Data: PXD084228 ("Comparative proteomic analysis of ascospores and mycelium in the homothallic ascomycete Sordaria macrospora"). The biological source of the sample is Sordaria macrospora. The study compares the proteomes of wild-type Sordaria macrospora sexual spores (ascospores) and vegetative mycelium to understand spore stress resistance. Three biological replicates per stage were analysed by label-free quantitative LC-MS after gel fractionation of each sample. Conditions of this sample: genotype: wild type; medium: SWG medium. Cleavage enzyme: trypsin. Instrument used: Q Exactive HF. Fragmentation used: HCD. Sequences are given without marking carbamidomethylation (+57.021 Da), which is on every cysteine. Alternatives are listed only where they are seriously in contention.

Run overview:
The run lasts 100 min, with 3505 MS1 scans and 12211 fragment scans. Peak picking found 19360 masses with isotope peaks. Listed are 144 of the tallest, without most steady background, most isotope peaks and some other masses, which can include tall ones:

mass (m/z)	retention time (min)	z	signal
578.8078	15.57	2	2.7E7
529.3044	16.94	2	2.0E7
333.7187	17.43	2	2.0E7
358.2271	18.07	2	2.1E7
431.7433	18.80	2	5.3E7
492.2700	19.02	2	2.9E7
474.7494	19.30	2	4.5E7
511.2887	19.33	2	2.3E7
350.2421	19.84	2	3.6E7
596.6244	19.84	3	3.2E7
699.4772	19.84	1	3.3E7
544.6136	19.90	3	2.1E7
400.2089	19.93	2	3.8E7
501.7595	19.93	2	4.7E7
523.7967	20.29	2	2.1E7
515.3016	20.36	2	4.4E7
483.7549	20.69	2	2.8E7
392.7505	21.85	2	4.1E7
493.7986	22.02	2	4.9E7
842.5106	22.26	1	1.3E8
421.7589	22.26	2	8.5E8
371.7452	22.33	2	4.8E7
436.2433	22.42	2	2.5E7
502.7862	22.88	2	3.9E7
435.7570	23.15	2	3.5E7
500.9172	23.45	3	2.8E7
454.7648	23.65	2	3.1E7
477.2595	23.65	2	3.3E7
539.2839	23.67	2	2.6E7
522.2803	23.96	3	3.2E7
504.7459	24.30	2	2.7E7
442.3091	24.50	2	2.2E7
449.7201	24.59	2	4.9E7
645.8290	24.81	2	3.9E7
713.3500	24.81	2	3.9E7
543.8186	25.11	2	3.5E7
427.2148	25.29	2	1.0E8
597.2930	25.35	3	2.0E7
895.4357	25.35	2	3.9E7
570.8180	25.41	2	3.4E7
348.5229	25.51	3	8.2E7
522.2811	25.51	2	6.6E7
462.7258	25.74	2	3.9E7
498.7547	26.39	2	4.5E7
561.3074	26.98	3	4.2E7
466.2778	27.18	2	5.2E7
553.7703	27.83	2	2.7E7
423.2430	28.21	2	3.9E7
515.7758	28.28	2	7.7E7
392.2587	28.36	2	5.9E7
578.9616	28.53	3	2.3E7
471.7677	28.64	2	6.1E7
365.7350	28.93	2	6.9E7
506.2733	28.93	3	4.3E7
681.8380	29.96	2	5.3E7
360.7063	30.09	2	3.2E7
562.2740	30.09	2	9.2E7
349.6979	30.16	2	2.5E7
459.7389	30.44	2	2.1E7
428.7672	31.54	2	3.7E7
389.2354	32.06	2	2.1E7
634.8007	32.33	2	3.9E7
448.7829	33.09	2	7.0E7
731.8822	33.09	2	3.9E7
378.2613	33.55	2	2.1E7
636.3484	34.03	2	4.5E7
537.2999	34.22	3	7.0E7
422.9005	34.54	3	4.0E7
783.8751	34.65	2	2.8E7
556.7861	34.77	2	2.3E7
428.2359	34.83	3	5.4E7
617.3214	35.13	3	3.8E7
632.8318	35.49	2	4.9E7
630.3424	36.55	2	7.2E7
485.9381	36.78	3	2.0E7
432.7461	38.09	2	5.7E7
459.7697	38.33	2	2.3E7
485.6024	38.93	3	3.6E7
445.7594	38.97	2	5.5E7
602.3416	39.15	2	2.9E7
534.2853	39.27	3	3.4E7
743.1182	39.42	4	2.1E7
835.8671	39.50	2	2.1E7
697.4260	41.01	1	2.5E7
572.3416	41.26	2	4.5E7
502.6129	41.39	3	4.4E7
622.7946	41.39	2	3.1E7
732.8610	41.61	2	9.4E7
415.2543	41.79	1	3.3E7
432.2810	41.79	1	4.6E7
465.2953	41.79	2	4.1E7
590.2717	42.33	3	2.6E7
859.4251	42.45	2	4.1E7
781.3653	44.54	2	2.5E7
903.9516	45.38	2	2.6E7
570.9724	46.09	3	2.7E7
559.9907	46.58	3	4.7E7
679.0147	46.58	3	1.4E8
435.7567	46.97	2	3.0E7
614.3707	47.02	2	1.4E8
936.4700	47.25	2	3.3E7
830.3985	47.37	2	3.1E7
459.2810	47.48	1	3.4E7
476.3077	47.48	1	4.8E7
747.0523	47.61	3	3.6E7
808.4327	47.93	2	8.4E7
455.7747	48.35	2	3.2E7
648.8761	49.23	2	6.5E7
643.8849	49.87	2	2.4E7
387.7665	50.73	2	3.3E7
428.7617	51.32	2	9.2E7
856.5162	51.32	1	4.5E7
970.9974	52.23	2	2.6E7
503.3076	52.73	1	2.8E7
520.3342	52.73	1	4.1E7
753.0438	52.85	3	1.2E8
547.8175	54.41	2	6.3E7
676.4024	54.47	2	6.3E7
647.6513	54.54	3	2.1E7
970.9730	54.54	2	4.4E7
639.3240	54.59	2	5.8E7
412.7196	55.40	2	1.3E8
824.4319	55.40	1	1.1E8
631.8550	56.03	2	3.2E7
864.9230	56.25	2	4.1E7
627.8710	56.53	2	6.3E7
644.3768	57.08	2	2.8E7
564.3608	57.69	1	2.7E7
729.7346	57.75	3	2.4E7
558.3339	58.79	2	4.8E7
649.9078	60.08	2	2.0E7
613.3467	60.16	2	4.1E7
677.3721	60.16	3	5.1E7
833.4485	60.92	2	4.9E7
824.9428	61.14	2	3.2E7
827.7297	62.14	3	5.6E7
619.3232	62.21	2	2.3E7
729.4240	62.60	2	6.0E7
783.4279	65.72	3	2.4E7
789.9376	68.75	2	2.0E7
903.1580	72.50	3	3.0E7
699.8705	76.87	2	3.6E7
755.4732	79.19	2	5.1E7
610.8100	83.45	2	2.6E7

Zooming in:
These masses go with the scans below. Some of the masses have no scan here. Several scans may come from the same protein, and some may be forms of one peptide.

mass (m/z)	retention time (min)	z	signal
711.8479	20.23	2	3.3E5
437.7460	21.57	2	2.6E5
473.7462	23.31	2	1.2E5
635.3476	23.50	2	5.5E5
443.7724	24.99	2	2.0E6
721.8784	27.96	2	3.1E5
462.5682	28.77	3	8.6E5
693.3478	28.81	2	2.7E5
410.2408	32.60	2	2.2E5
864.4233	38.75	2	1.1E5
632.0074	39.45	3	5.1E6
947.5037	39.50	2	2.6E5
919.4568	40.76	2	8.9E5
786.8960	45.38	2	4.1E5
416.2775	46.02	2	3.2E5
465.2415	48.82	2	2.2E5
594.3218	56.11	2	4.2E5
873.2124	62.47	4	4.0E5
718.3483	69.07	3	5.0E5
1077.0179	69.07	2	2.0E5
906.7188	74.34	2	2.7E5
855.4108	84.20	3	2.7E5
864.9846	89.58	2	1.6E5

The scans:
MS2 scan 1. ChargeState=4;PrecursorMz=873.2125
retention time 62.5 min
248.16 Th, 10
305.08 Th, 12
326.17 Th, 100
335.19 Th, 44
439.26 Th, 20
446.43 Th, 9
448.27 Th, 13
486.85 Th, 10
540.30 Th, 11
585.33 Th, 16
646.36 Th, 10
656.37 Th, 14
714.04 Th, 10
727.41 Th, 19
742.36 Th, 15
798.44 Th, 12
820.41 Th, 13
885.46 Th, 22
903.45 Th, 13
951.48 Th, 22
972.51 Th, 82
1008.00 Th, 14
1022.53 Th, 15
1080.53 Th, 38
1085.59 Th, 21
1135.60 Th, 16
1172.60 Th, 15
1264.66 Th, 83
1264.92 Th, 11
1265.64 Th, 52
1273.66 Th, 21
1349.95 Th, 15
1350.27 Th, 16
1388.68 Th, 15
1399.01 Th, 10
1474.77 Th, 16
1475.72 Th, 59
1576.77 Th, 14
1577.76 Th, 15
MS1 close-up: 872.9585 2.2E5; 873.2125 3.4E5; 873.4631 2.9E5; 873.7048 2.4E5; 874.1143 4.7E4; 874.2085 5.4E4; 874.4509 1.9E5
Matched peaks:
- 248.16: y2 +TK
- 335.19: y3 +S
- 448.27: y4 +I
- 585.33: y5 +H
- 656.37: y6 +A
- 727.41: y7 +A
- 798.44: y8 +A
- 885.46: y9 +S
- 972.51: y10 +S
- 1085.59: y11 +I
- 1273.66: y13 +TS
- 1388.68: y14 +D
- 1475.72: y15 +S
- 1576.77: y16 +T
- 1008.00: y20 2+
- 646.36: b6
- 1022.53: b10
- 1135.60: b11 +L
- 1264.66: b12 +E
- 1474.77: b14 +PL
- 903.45: b9-H2O
- 326.17: internal-PLD
- 439.26: internal-LPLD
- 540.30: internal-PLDLT
Best match: ALPNLHSSTTLEPLPLDLTSDTSISSAAAHISTK via the M+1 peak (0.99)
From: Uncharacterized protein (SMACR_04855, A0A8S8ZU79)

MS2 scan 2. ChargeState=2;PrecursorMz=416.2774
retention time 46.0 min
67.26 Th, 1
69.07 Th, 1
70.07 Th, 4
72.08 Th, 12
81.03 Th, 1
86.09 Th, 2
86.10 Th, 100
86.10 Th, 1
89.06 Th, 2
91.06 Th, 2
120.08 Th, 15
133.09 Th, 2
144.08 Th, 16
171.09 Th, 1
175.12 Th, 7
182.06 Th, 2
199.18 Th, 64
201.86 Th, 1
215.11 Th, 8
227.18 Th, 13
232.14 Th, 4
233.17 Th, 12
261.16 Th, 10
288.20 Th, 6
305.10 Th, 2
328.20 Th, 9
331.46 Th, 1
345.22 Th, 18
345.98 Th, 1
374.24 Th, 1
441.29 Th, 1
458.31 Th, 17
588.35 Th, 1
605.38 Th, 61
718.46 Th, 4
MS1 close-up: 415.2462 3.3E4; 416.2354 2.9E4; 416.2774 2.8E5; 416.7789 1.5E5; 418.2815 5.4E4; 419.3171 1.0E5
Matched peaks:
- 175.12: y1 +R
- 288.20: y2 +L
- 458.31: y4 +VA
- 605.38: y5 +F
- 718.46: y6 +L
- 227.18: b2 +IL
- 374.24: b3 +F
- 441.29: y4-NH3
- 588.35: y5-NH3
- 199.18: a2
- 233.17: internal-LF-CO
- 261.16: internal-LF
- 72.08: V immonium
- 86.10: L/I immonium
- 120.08: F immonium
Best match: ILFVALR (0.95)
From: Nucleoporin NUP188 (SMACR_02230, A0A8S8ZMT2)

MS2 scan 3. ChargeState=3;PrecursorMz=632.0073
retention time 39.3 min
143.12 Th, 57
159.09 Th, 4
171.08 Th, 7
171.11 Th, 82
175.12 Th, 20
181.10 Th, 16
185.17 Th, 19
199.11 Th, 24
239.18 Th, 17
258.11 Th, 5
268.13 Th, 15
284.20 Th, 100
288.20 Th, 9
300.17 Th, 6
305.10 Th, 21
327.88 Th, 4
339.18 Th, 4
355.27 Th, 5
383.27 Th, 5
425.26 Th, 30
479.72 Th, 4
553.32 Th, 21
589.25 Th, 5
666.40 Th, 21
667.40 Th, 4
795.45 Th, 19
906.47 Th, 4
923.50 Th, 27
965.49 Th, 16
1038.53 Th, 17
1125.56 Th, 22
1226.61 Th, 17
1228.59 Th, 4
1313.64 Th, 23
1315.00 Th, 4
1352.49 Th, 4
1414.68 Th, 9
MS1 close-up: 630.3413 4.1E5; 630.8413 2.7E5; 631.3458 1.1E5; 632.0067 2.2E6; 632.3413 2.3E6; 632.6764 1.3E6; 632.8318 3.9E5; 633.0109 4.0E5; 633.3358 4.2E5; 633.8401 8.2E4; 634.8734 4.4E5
Matched peaks:
- 175.12: y1 +R
- 288.20: y2 +L
- 425.26: y3 +H
- 553.32: y4 +Q
- 666.40: y5 +L
- 795.45: y6 +E
- 923.50: y7 +Q
- 1038.53: y8 +D
- 1125.56: y9 +S
- 1226.61: y10 +T
- 1313.64: y11 +S
- 1414.68: y12 +T
- 171.11: b2 +GL
- 284.20: b3 +L
- 383.27: b4 +V
- 1228.59: b12
- 906.47: y7-NH3
- 143.12: a2
- 355.27: a4
- 181.10: internal-PT-H2O
- 199.11: internal-PT
- 258.11: internal-QE
- 589.25: internal-PTSTSD
Best match: GLLVPTSTSDQELQHLR (0.99)
From: Eukaryotic translation initiation factor 6 (spd3, A0A8S8ZJT0)

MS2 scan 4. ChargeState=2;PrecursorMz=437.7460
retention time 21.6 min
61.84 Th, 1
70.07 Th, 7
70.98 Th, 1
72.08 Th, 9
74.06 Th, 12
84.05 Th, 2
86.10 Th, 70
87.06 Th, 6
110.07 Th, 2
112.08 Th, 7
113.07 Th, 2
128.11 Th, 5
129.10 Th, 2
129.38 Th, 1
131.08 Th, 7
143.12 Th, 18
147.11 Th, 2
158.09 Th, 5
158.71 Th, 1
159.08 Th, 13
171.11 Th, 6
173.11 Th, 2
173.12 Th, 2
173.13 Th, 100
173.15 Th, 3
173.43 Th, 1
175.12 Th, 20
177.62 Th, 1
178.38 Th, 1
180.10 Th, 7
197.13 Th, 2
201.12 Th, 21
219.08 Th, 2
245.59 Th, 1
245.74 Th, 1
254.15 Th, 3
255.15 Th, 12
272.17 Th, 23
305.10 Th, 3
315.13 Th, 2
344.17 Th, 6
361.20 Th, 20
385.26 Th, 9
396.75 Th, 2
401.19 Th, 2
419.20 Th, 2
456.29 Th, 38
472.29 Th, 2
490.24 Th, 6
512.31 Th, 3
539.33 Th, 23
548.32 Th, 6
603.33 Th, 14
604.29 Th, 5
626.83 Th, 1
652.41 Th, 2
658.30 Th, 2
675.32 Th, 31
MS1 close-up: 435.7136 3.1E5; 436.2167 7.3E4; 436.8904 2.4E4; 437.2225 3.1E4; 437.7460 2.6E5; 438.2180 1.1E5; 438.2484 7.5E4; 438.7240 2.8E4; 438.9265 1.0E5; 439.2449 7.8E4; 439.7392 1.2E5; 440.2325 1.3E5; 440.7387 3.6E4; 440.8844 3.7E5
Matched peaks:
- 175.12: y1 +R
- 272.17: y2 +P
- 385.26: y3 +L
- 456.29: y4 +A
- 603.33: y5 +M[Oxidation]
- 159.08: b2 +TG
- 419.20: b4 +LM[Oxidation]
- 490.24: b5 +A
- 158.09: y1-NH3
- 255.15: y2-NH3
- 539.33: y5-CH4SO
- 652.41: y6-CH4SO
- 254.15: b3-H2O
- 401.19: b4-H2O
- 74.06: a1
- 131.08: a2
- 143.12: internal-GL-CO
- 171.11: internal-GL
- 219.08: internal-M[Oxidation]A
- 70.07: P immonium
- 86.10: L/I immonium
Best match: TGLM[Oxidation]ALPR (0.99)
From: ACT domain-containing protein (SMACR_02388, A0A8S8ZRP7)

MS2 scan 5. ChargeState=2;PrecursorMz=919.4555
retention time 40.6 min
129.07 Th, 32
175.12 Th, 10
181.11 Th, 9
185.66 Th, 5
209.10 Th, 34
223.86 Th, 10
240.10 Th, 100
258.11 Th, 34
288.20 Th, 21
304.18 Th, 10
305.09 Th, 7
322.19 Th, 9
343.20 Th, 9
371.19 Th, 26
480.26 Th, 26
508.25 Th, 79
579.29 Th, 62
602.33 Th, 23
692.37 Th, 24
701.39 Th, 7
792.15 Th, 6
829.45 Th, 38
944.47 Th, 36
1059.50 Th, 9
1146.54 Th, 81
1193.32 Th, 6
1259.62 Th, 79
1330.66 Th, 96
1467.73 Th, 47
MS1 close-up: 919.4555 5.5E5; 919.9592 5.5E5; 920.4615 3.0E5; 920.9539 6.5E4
Matched peaks:
- 175.12: y1 +R
- 288.20: y2 +L
- 602.33: y5 +GQE
- 701.39: y6 +V
- 829.45: y7 +Q
- 944.47: y8 +D
- 1059.50: y9 +D
- 1146.54: y10 +S
- 1259.62: y11 +L
- 1330.66: y12 +A
- 1467.73: y13 +H
- 258.11: b2 +[Acetyl]-SQ
- 371.19: b3 +I
- 508.25: b4 +H
- 579.29: b5 +A
- 692.37: b6 +L
- 240.10: b2-H2O
- 343.20: a3
- 480.26: a4
- 181.11: internal-HA-CO
- 209.10: internal-HA
- 322.19: internal-IHA
Best match: [Acetyl]-SQIHALSDDQVGQELR (0.99)
From: Vacuolar ATP synthase subunit E (SMACR_05215, A0A8S8ZQT9)

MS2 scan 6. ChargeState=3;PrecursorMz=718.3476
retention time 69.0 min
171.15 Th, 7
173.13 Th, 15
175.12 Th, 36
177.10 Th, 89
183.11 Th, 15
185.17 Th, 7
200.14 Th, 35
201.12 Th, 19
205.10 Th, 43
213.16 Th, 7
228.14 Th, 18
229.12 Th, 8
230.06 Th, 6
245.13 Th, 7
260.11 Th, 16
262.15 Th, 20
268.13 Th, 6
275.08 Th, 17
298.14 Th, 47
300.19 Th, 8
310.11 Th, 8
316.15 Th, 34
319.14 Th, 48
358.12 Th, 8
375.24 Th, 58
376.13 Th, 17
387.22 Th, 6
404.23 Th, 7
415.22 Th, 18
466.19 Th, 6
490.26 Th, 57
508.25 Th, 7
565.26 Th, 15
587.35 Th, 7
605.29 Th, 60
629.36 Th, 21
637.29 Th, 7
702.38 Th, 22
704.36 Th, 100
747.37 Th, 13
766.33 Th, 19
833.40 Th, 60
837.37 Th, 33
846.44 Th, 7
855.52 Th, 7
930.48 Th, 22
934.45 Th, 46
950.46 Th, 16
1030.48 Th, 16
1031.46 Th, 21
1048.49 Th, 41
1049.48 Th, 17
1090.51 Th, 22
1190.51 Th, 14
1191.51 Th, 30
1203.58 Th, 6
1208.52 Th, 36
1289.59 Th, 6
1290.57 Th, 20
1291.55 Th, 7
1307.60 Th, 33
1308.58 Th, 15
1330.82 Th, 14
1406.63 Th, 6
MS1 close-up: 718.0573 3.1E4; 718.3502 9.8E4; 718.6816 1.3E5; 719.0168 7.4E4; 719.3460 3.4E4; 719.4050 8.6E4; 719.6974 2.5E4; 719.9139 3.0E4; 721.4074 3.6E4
Matched peaks:
- 175.12: y1 +R
- 262.15: y2 +S
- 375.24: y3 +L
- 490.26: y4 +D
- 605.29: y5 +D
- 704.36: y6 +V
- 833.40: y7 +E
- 934.45: y8 +T
- 1048.49: y9 +N
- 1208.52: y10 +C
- 1307.60: y11 +V
- 205.10: b2 +GF
- 319.14: b3 +N
- 747.37: b7
- 846.44: b8 +V
- 245.13: y2-NH3
- 1030.48: y9-H2O
- 1031.46: y9-NH3
- 1190.51: y10-H2O
- 1191.51: y10-NH3
- 1290.57: y11-NH3
- 177.10: a2
- 173.13: internal-SL-CO
- 183.11: internal-SL-H2O
- 185.17: internal-LV-CO
- 200.14: internal-NI-CO
- 201.12: internal-SL
- 213.16: internal-LV
- 228.14: internal-NI
- 229.12: internal-ID
- 260.11: internal-VC
- 275.08: internal-CN
- 298.14: internal-IDS-H2O
- 300.19: internal-SLV
- 316.15: internal-IDS
- 358.12: internal-CNT-H2O
- 376.13: internal-CNT
- 415.22: internal-DSLV
Best match: GFNIDSLVVCNTEVDDLSR (0.99)
From: ACT domain-containing protein (SMACR_02388, A0A8S8ZRP7)

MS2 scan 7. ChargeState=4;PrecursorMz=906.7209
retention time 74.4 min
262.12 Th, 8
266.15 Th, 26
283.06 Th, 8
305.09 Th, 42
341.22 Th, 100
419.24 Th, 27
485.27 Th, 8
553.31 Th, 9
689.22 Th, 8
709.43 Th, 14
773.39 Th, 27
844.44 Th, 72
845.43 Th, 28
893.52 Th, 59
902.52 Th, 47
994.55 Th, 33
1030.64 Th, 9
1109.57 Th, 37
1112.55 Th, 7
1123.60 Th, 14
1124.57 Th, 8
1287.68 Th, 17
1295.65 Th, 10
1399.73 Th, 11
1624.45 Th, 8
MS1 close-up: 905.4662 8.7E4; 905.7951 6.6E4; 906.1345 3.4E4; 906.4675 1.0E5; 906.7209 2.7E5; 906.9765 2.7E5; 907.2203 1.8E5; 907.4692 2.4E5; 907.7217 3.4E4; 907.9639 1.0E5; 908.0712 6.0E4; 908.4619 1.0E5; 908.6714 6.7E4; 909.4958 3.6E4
Matched peaks:
- 341.22: y3 +PPK
- 709.43: y7
- 893.52: y9 +PS
- 994.55: y10 +T
- 1123.60: y11 +E
- 1399.73: y13 +LY
- 419.24: b4
- 773.39: b8
- 844.44: b9 +A
- 1109.57: b12 +PPA
- 1295.65: b13 +W
- 1112.55: b23 2+
- 266.15: internal-APP
Best match: HAPLPAADAPPAWSSAQAAVSNILYETPSPSLAPPK via the M+1 peak (0.75); else HAPLPAADAPPAWSSAQAAVSN[Deamidated]ILYETPSPSLAPPK (0.10)
Deamidation and a 13C precursor both add about 1 Da.
From: ACT domain-containing protein (SMACR_02388, A0A8S8ZRP7)

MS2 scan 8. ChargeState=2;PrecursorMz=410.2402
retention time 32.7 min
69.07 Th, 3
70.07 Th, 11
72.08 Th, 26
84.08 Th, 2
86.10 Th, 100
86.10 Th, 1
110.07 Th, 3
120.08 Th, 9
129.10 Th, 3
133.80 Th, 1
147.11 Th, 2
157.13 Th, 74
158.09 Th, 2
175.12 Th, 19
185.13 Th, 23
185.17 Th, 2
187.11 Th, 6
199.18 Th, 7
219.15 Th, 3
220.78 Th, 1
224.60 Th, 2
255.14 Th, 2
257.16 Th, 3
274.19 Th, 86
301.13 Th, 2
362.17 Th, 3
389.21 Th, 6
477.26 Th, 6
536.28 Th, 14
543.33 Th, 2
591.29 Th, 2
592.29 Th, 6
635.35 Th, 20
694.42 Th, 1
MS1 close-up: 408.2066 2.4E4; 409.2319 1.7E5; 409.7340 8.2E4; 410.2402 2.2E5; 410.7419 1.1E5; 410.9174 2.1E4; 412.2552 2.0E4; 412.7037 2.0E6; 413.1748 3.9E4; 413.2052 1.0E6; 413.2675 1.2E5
Matched peaks:
- 175.12: y1 +R
- 274.19: y2 +V
- 389.21: y3 +D
- 536.28: y4 +F
- 635.35: y5 +V
- 185.13: b2 +AI
- 158.09: y1-NH3
- 257.16: y2-NH3
- 157.13: a2
- 72.08: V immonium
- 86.10: L/I immonium
- 120.08: F immonium
Best match: AIVFDVR (0.99)
From: Prohibitin (SMACR_05532, A0A8S9A1Q8)

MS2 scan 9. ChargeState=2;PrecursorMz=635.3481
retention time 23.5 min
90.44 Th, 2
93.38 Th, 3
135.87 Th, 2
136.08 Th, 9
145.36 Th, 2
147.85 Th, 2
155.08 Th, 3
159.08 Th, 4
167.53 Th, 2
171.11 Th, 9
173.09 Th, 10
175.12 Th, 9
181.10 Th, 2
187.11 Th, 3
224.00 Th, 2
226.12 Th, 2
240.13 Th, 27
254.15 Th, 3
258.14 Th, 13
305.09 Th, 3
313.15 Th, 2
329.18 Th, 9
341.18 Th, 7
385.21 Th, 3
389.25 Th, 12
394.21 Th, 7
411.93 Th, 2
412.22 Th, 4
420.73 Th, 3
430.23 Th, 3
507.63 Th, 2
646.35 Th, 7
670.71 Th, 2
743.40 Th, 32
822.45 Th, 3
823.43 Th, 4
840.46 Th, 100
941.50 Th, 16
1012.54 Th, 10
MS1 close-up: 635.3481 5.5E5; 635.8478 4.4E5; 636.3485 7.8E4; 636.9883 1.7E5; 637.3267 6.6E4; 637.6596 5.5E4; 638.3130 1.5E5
Matched peaks:
- 175.12: y1 +R
- 389.25: y3 +IT
- 646.35: y6 +AAD
- 743.40: y7 +P
- 840.46: y8 +P
- 420.73: y8 2+
- 941.50: y9 +T
- 1012.54: y10 +A
- 159.08: b2 +AS
- 258.14: b3 +V
- 329.18: b4 +A
- 430.23: b5 +T
- 822.45: y8-H2O
- 823.43: y8-NH3
- 240.13: b3-H2O
- 412.22: b5-H2O
- 155.08: internal-AT-H2O
- 171.11: internal-VA
- 173.09: internal-AT
- 187.11: internal-SV
Best match: ASVATPPAADITR (0.99)
From: Large ribosomal subunit protein uL4m (SMACR_07045, A0A8S9A1H0)

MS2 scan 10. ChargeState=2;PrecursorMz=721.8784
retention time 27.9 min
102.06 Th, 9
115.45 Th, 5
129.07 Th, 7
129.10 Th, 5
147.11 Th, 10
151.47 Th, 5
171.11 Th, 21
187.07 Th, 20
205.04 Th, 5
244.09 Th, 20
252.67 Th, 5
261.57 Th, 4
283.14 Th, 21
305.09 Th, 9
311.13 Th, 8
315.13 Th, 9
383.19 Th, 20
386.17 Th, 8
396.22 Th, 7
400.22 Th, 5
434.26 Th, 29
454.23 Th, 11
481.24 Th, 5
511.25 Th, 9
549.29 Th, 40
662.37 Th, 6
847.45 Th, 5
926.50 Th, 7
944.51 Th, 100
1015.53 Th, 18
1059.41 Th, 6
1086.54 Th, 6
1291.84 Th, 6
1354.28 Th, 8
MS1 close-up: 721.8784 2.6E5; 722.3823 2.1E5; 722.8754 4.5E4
Matched peaks:
- 147.11: y1 +K
- 434.26: y4 +SSL
- 549.29: y5 +N[Deamidated]
- 662.37: y6 +I
- 847.45: y8 +GQ
- 944.51: y9 +P
- 1015.53: y10 +A
- 171.11: b2 +LG
- 129.10: y1-H2O
- 926.50: y9-H2O
- 481.24: b6-H2O
- 129.07: internal-GA
- 187.07: internal-GE
- 244.09: internal-GEG
- 283.14: internal-PGQ
- 315.13: internal-GEGA
- 396.22: internal-PGQI
- 102.06: E immonium
Best match: LGEGAAPGQIN[Deamidated]SSLK (0.99)
From: Eukaryotic translation initiation factor 6 (spd3, A0A8S8ZJT0)

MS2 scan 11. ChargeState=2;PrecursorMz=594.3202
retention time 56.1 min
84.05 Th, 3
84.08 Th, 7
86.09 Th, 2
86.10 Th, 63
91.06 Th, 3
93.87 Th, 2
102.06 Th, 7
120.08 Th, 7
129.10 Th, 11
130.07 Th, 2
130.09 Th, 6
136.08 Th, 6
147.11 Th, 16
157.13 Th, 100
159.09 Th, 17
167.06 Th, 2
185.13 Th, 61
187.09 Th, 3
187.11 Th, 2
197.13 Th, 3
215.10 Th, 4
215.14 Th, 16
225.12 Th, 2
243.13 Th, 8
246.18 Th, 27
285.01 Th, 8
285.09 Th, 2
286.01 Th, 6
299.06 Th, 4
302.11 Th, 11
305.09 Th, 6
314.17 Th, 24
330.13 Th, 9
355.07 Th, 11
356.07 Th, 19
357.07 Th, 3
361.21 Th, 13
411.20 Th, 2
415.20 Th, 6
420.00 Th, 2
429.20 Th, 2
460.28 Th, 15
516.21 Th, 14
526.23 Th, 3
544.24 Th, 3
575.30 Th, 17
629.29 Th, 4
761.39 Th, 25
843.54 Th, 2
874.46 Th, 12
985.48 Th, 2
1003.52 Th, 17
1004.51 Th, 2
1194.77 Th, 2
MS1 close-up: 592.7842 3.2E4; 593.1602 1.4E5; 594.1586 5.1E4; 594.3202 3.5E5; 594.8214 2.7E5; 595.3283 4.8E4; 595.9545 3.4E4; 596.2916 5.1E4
Matched peaks:
- 147.11: y1 +K
- 246.18: y2 +V
- 361.21: y3 +D
- 460.28: y4 +V
- 575.30: y5 +D
- 761.39: y6 +W
- 874.46: y7 +L
- 1003.52: y8 +E
- 185.13: b2 +AL
- 314.17: b3 +E
- 129.10: y1-H2O
- 130.09: y1-NH3
- 157.13: a2
- 187.11: internal-DV-CO
- 215.10: internal-DV
- 215.14: internal-LE-CO
- 225.12: internal-LE-H2O
- 243.13: internal-LE
- 302.11: internal-WD
- 330.13: internal-DVD
- 415.20: internal-LWD
- 429.20: internal-DVDV
- 516.21: internal-WDVD
- 544.24: internal-ELWD
- 84.05: E-H2O immonium
- 84.08: K-NH3 immonium
- 86.10: L/I immonium
- 102.06: E immonium
- 159.09: W immonium
Best match: ALELWDVDVK (0.99)
From: Large ribosomal subunit protein uL4m (SMACR_07045, A0A8S9A1H0)

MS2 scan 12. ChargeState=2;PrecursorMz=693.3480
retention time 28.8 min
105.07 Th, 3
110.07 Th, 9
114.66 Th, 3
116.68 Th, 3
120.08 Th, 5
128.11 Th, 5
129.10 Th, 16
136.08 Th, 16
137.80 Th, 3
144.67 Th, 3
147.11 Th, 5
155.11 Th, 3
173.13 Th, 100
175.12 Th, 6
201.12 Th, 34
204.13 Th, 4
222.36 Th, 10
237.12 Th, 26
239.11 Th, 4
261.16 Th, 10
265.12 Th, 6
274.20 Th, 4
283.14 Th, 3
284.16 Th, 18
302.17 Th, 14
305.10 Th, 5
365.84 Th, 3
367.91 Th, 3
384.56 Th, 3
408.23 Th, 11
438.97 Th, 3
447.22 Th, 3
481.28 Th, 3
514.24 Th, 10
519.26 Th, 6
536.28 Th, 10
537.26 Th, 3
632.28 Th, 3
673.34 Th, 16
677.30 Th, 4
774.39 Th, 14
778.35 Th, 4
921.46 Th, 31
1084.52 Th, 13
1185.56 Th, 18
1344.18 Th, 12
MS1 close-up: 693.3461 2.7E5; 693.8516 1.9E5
Matched peaks:
- 147.11: y1 +K
- 204.13: y2 +G
- 261.16: y3 +G
- 408.23: y4 +F
- 536.28: y5 +Q
- 673.34: y6 +H
- 774.39: y7 +T
- 921.46: y8 +F
- 1084.52: y9 +Y
- 1185.56: y10 +T
- 201.12: b2 +SI
- 302.17: b3 +T
- 129.10: y1-H2O
- 519.26: y5-NH3
- 284.16: b3-H2O
- 447.22: b4-H2O
- 173.13: a2
- 237.12: internal-TY-CO
- 239.11: internal-TH
- 265.12: internal-TY
- 514.24: internal-FTHQ
- 110.07: H immonium
- 120.08: F immonium
- 136.08: Y immonium
Best match: SITYFTHQFGGK (0.99)
From: ACT domain-containing protein (SMACR_02388, A0A8S8ZRP7)

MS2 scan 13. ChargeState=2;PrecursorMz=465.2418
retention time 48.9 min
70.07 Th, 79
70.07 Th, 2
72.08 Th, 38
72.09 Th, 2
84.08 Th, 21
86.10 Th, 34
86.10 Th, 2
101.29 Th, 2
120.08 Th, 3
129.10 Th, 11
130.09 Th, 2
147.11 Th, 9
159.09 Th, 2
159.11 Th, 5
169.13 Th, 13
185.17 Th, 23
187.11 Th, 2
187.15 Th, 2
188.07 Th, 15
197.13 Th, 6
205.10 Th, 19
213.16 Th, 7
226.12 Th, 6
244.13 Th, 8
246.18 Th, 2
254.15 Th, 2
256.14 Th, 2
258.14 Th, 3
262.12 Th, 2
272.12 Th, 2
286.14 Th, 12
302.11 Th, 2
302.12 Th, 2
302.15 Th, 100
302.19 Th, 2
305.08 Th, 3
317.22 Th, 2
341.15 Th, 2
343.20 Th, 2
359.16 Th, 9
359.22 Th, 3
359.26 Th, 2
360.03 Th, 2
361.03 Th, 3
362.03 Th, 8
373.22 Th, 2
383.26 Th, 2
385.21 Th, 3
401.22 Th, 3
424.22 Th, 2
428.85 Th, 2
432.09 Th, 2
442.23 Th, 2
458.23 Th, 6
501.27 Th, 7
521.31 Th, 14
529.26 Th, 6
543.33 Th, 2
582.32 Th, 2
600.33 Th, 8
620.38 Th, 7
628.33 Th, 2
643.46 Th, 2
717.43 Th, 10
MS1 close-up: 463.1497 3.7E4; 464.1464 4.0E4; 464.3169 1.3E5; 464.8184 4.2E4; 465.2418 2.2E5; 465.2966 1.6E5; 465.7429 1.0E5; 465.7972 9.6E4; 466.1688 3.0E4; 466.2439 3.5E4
Matched peaks:
- 205.10: y1 +W
- 302.15: y2 +P
- 401.22: y3 +V
- 244.13: b2 +DK
- 359.16: b3 +D
- 529.26: b5 +GI
- 628.33: b6 +V
- 226.12: b2-H2O
- 341.15: b3-H2O
- 501.27: a5
- 600.33: a6
- 169.13: internal-VP-CO
- 185.17: internal-IV-CO
- 197.13: internal-VP
- 213.16: internal-IV
- 286.14: internal-DGI
- 70.07: P immonium
- 72.08: V immonium
- 84.08: K-NH3 immonium
- 86.10: L/I immonium
- 159.09: W immonium
Best match: DKDGIVPW (0.98)
From: Uncharacterized protein (SMACR_04855, A0A8S8ZU79)

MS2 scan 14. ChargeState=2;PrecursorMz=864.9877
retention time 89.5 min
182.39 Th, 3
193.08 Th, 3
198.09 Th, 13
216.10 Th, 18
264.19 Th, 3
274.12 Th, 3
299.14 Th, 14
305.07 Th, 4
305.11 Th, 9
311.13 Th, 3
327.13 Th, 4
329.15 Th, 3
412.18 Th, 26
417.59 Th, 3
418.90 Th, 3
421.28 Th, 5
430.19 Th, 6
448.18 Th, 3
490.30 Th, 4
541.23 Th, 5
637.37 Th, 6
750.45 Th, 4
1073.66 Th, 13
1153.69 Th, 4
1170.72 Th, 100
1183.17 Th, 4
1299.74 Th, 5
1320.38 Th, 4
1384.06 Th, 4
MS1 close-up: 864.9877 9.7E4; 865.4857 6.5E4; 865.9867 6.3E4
Matched peaks:
- 490.30: y4
- 637.37: y5 +F
- 750.45: y6 +L
- 1073.66: y9 +PLL
- 1170.72: y10 +P
- 1299.74: y11 +E
- 329.15: b3 +[Acetyl]-ATN
- 430.19: b4 +T
- 1153.69: y10-NH3
- 311.13: b3-H2O
- 412.18: b4-H2O
- 541.23: b5-H2O
- 198.09: internal-TN-H2O
- 216.10: internal-TN
- 421.28: internal-PPLL
Best match: [Acetyl]-ATNTEPPLLLFTTLR (0.90)
From: Aminodeoxychorismate lyase (SMACR_07825, A0A8S8ZQ65)

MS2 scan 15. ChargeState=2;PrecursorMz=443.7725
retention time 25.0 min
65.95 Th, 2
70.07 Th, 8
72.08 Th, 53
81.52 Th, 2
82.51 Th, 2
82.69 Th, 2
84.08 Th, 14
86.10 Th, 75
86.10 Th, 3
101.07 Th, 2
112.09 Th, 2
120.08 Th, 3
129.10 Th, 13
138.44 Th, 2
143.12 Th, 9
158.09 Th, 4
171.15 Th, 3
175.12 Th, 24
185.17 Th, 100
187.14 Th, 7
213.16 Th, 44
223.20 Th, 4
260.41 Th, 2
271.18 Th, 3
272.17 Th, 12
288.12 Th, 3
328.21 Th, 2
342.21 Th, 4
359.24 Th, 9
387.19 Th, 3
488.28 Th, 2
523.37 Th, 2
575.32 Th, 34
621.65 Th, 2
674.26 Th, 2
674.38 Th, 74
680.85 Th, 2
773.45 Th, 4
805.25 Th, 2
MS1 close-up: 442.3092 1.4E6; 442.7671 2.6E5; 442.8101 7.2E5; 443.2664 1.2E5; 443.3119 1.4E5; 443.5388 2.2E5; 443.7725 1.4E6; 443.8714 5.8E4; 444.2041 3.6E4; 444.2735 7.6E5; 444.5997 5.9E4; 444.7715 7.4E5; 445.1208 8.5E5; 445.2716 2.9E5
Matched peaks:
- 175.12: y1 +R
- 359.24: y3 +AL
- 488.28: y4 +E
- 575.32: y5 +S
- 674.38: y6 +V
- 773.45: y7 +V
- 213.16: b2 +LV
- 158.09: y1-NH3
- 271.18: y2-NH3
- 342.21: y3-NH3
- 185.17: a2
- 288.12: internal-SEA
- 387.19: internal-VSEA
- 72.08: V immonium
- 86.10: L/I immonium
- 112.09: R-NH3 immonium
Best match: LVVSEALR (0.99)
From: ACT domain-containing protein (SMACR_02388, A0A8S8ZRP7)

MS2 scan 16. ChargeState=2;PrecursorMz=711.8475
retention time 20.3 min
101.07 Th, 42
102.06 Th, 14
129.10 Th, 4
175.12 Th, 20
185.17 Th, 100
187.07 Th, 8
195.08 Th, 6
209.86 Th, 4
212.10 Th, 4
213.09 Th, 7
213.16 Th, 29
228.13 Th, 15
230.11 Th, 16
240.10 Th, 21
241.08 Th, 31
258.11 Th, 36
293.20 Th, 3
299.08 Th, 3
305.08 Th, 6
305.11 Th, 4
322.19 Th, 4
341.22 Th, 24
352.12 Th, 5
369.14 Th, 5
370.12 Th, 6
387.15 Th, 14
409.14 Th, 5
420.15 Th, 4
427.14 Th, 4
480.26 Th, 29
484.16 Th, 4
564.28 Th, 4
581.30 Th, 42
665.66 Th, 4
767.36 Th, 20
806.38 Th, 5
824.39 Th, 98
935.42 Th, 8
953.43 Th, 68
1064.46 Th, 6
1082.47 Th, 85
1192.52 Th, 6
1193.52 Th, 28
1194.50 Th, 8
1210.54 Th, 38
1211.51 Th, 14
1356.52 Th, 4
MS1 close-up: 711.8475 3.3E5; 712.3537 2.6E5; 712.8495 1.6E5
Matched peaks:
- 175.12: y1 +R
- 322.19: y2 +F
- 480.26: y4 +GT
- 581.30: y5 +T
- 767.36: y7 +GE
- 824.39: y8 +G
- 953.43: y9 +E
- 1082.47: y10 +E
- 1210.54: y11 +Q
- 213.16: b2 +LV
- 341.22: b3 +Q
- 564.28: y5-NH3
- 806.38: y8-H2O
- 935.42: y9-H2O
- 1064.46: y10-H2O
- 1192.52: y11-H2O
- 1193.52: y11-NH3
- 185.17: a2
- 187.07: internal-EG
- 228.13: internal-VQ
- 230.11: internal-QE-CO
- 240.10: internal-QE-H2O
- 258.11: internal-QE
- 369.14: internal-QEE-H2O
- 387.15: internal-QEE
- 101.07: Q immonium
- 102.06: E immonium
Best match: LVQEEGGETGTFR (0.99)
From: Uncharacterized protein (SMACR_04855, A0A8S8ZU79)

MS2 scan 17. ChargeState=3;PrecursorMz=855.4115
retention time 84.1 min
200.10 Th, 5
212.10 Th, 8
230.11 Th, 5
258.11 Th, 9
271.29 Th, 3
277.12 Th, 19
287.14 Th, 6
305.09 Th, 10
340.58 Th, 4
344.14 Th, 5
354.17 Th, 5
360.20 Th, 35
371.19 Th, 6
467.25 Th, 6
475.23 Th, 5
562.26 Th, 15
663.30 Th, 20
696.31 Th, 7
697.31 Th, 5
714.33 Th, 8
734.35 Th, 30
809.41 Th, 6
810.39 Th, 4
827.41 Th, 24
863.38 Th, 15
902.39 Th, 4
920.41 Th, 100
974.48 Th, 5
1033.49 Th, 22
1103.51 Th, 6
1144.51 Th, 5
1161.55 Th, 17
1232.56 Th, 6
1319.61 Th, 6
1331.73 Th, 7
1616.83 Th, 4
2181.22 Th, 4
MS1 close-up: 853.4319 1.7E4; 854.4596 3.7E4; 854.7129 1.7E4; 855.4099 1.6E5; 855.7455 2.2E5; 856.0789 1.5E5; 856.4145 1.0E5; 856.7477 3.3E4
Matched peaks:
- 360.20: y3 +QGR
- 475.23: y4 +D
- 562.26: y5 +S
- 663.30: y6 +T
- 734.35: y7 +A
- 863.38: y8 +E
- 920.41: y9 +G
- 1033.49: y10 +L
- 1161.55: y11 +Q
- 1232.56: y12 +A
- 1319.61: y13 +S
- 258.11: b2 +QE
- 371.19: b3 +L
- 714.33: b6 +LDD
- 827.41: b7 +I
- 974.48: b8 +F
- 1103.51: b9 +E
- 902.39: y9-H2O
- 1144.51: y11-NH3
- 354.17: b3-NH3
- 467.25: b4-NH3
- 696.31: b6-H2O
- 697.31: b6-NH3
- 809.41: b7-H2O
- 810.39: b7-NH3
- 230.11: a2
- 200.10: internal-AQ
- 277.12: internal-FE
- 287.14: internal-SAQ
- 344.14: internal-LDD
Best match: QELLDDIFEAASAQLGEATSDQGR (0.99)
From: Vacuolar ATP synthase subunit E (SMACR_05215, A0A8S8ZQT9)

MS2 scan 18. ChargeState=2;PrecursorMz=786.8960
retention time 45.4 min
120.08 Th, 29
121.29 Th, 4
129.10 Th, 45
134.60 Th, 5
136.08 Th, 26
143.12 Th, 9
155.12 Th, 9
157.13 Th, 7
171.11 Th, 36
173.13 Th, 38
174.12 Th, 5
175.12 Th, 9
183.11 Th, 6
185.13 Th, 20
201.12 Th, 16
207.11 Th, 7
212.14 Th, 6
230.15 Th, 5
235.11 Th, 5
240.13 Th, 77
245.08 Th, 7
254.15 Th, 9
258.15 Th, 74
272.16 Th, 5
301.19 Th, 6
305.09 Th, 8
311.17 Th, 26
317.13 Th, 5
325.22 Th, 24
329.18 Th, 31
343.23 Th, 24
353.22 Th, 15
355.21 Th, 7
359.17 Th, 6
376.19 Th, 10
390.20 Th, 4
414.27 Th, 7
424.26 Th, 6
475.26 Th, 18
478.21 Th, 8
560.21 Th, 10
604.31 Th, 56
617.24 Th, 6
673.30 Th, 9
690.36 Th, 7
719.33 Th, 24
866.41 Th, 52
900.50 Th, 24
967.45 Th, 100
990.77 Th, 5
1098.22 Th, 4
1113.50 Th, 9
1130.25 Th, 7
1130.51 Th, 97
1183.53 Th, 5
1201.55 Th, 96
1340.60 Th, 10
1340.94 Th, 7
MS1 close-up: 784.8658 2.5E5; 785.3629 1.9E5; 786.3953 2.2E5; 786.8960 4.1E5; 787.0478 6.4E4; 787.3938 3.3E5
Matched peaks:
- 175.12: y1 +R
- 376.19: y3 +NS
- 475.26: y4 +V
- 604.31: y5 +E
- 719.33: y6 +D
- 866.41: y7 +F
- 967.45: y8 +T
- 1130.51: y9 +Y
- 1201.55: y10 +A
- 171.11: b2 +LG
- 258.15: b3 +S
- 359.17: y3-NH3
- 1113.50: y9-NH3
- 1183.53: y10-H2O
- 240.13: b3-H2O
- 353.22: b4-H2O
- 424.26: b5-H2O
- 143.12: a2
- 230.15: a3
- 157.13: internal-IA-CO
- 173.13: internal-SI-CO
- 183.11: internal-SI-H2O
- 185.13: internal-IA
- 201.12: internal-SI
- 207.11: internal-AY-CO
- 235.11: internal-AY
- 245.08: internal-DE
- 329.18: internal-GSIA
- 120.08: F immonium
- 136.08: Y immonium
Best match: LGSIAYTFDEVNSR via the M+1 peak (0.99)
From: Uncharacterized protein (SMACR_04855, A0A8S8ZU79)

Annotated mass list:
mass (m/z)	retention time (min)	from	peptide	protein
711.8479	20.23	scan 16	LVQEEGGETGTFR	Uncharacterized protein (A0A8S8ZU79)
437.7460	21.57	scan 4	TGLM[Oxidation]ALPR	ACT domain-containing protein (A0A8S8ZRP7)
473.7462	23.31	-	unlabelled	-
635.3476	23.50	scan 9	ASVATPPAADITR	Large ribosomal subunit protein uL4m (A0A8S9A1H0)
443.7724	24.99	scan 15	LVVSEALR	ACT domain-containing protein (A0A8S8ZRP7)
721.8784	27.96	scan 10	LGEGAAPGQIN[Deamidated]SSLK	spd3
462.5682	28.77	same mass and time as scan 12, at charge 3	SITYFTHQFGGK	ACT domain-containing protein (A0A8S8ZRP7)
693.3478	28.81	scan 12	SITYFTHQFGGK	ACT domain-containing protein (A0A8S8ZRP7)
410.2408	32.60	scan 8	AIVFDVR	Prohibitin (A0A8S9A1Q8)
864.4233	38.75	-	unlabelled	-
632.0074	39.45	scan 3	GLLVPTSTSDQELQHLR	spd3
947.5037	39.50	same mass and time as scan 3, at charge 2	GLLVPTSTSDQELQHLR	spd3
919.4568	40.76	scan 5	[Acetyl]-SQIHALSDDQVGQELR	Vacuolar ATP synthase subunit E (A0A8S8ZQT9)
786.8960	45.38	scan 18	LGSIAYTFDEVNSR via the M+1 peak	Uncharacterized protein (A0A8S8ZU79)
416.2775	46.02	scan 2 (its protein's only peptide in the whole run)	ILFVALR	Nucleoporin NUP188 (A0A8S8ZMT2) (rests on one peptide)
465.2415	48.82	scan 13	DKDGIVPW	Uncharacterized protein (A0A8S8ZU79)
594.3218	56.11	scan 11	ALELWDVDVK	Large ribosomal subunit protein uL4m (A0A8S9A1H0)
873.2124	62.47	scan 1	ALPNLHSSTTLEPLPLDLTSDTSISSAAAHISTK via the M+1 peak	Uncharacterized protein (A0A8S8ZU79)
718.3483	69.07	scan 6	GFNIDSLVVCNTEVDDLSR	ACT domain-containing protein (A0A8S8ZRP7)
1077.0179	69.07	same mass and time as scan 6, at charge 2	GFNIDSLVVCNTEVDDLSR	ACT domain-containing protein (A0A8S8ZRP7)
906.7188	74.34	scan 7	HAPLPAADAPPAWSSAQAAVSNILYETPSPSLAPPK via the M+1 peak (uncertain)	ACT domain-containing protein (A0A8S8ZRP7)
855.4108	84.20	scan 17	QELLDDIFEAASAQLGEATSDQGR	Vacuolar ATP synthase subunit E (A0A8S8ZQT9)
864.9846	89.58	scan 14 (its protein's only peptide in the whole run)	[Acetyl]-ATNTEPPLLLFTTLR	Aminodeoxychorismate lyase (A0A8S8ZQ65) (rests on one peptide)

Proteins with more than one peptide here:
- Scans 1, 13, 16 and 18: 4 peptides of Uncharacterized protein (SMACR_04855, A0A8S8ZU79). These scans cover residues 58-91, 165-178 and 274-294 of its 294 residues.
- Scans 3 and 10: 2 peptides of Eukaryotic translation initiation factor 6 (spd3, A0A8S8ZJT0). These scans cover residues 69-85 and 224-238 of its 246 residues.
- Scans 4, 6, 7, 12 and 15: 5 peptides of ACT domain-containing protein (SMACR_02388, A0A8S8ZRP7). These scans cover residues 44-79, 105-123, 220-227, 235-246 and 284-291 of its 318 residues.
- Scans 5 and 17: 2 peptides of Vacuolar ATP synthase subunit E (SMACR_05215, A0A8S8ZQT9). These scans cover residues 2-17 and 92-115 of its 230 residues.
- Scans 9 and 11: 2 peptides of Large ribosomal subunit protein uL4m (SMACR_07045, A0A8S9A1H0). These scans cover residues 41-53 and 288-297 of its 349 residues.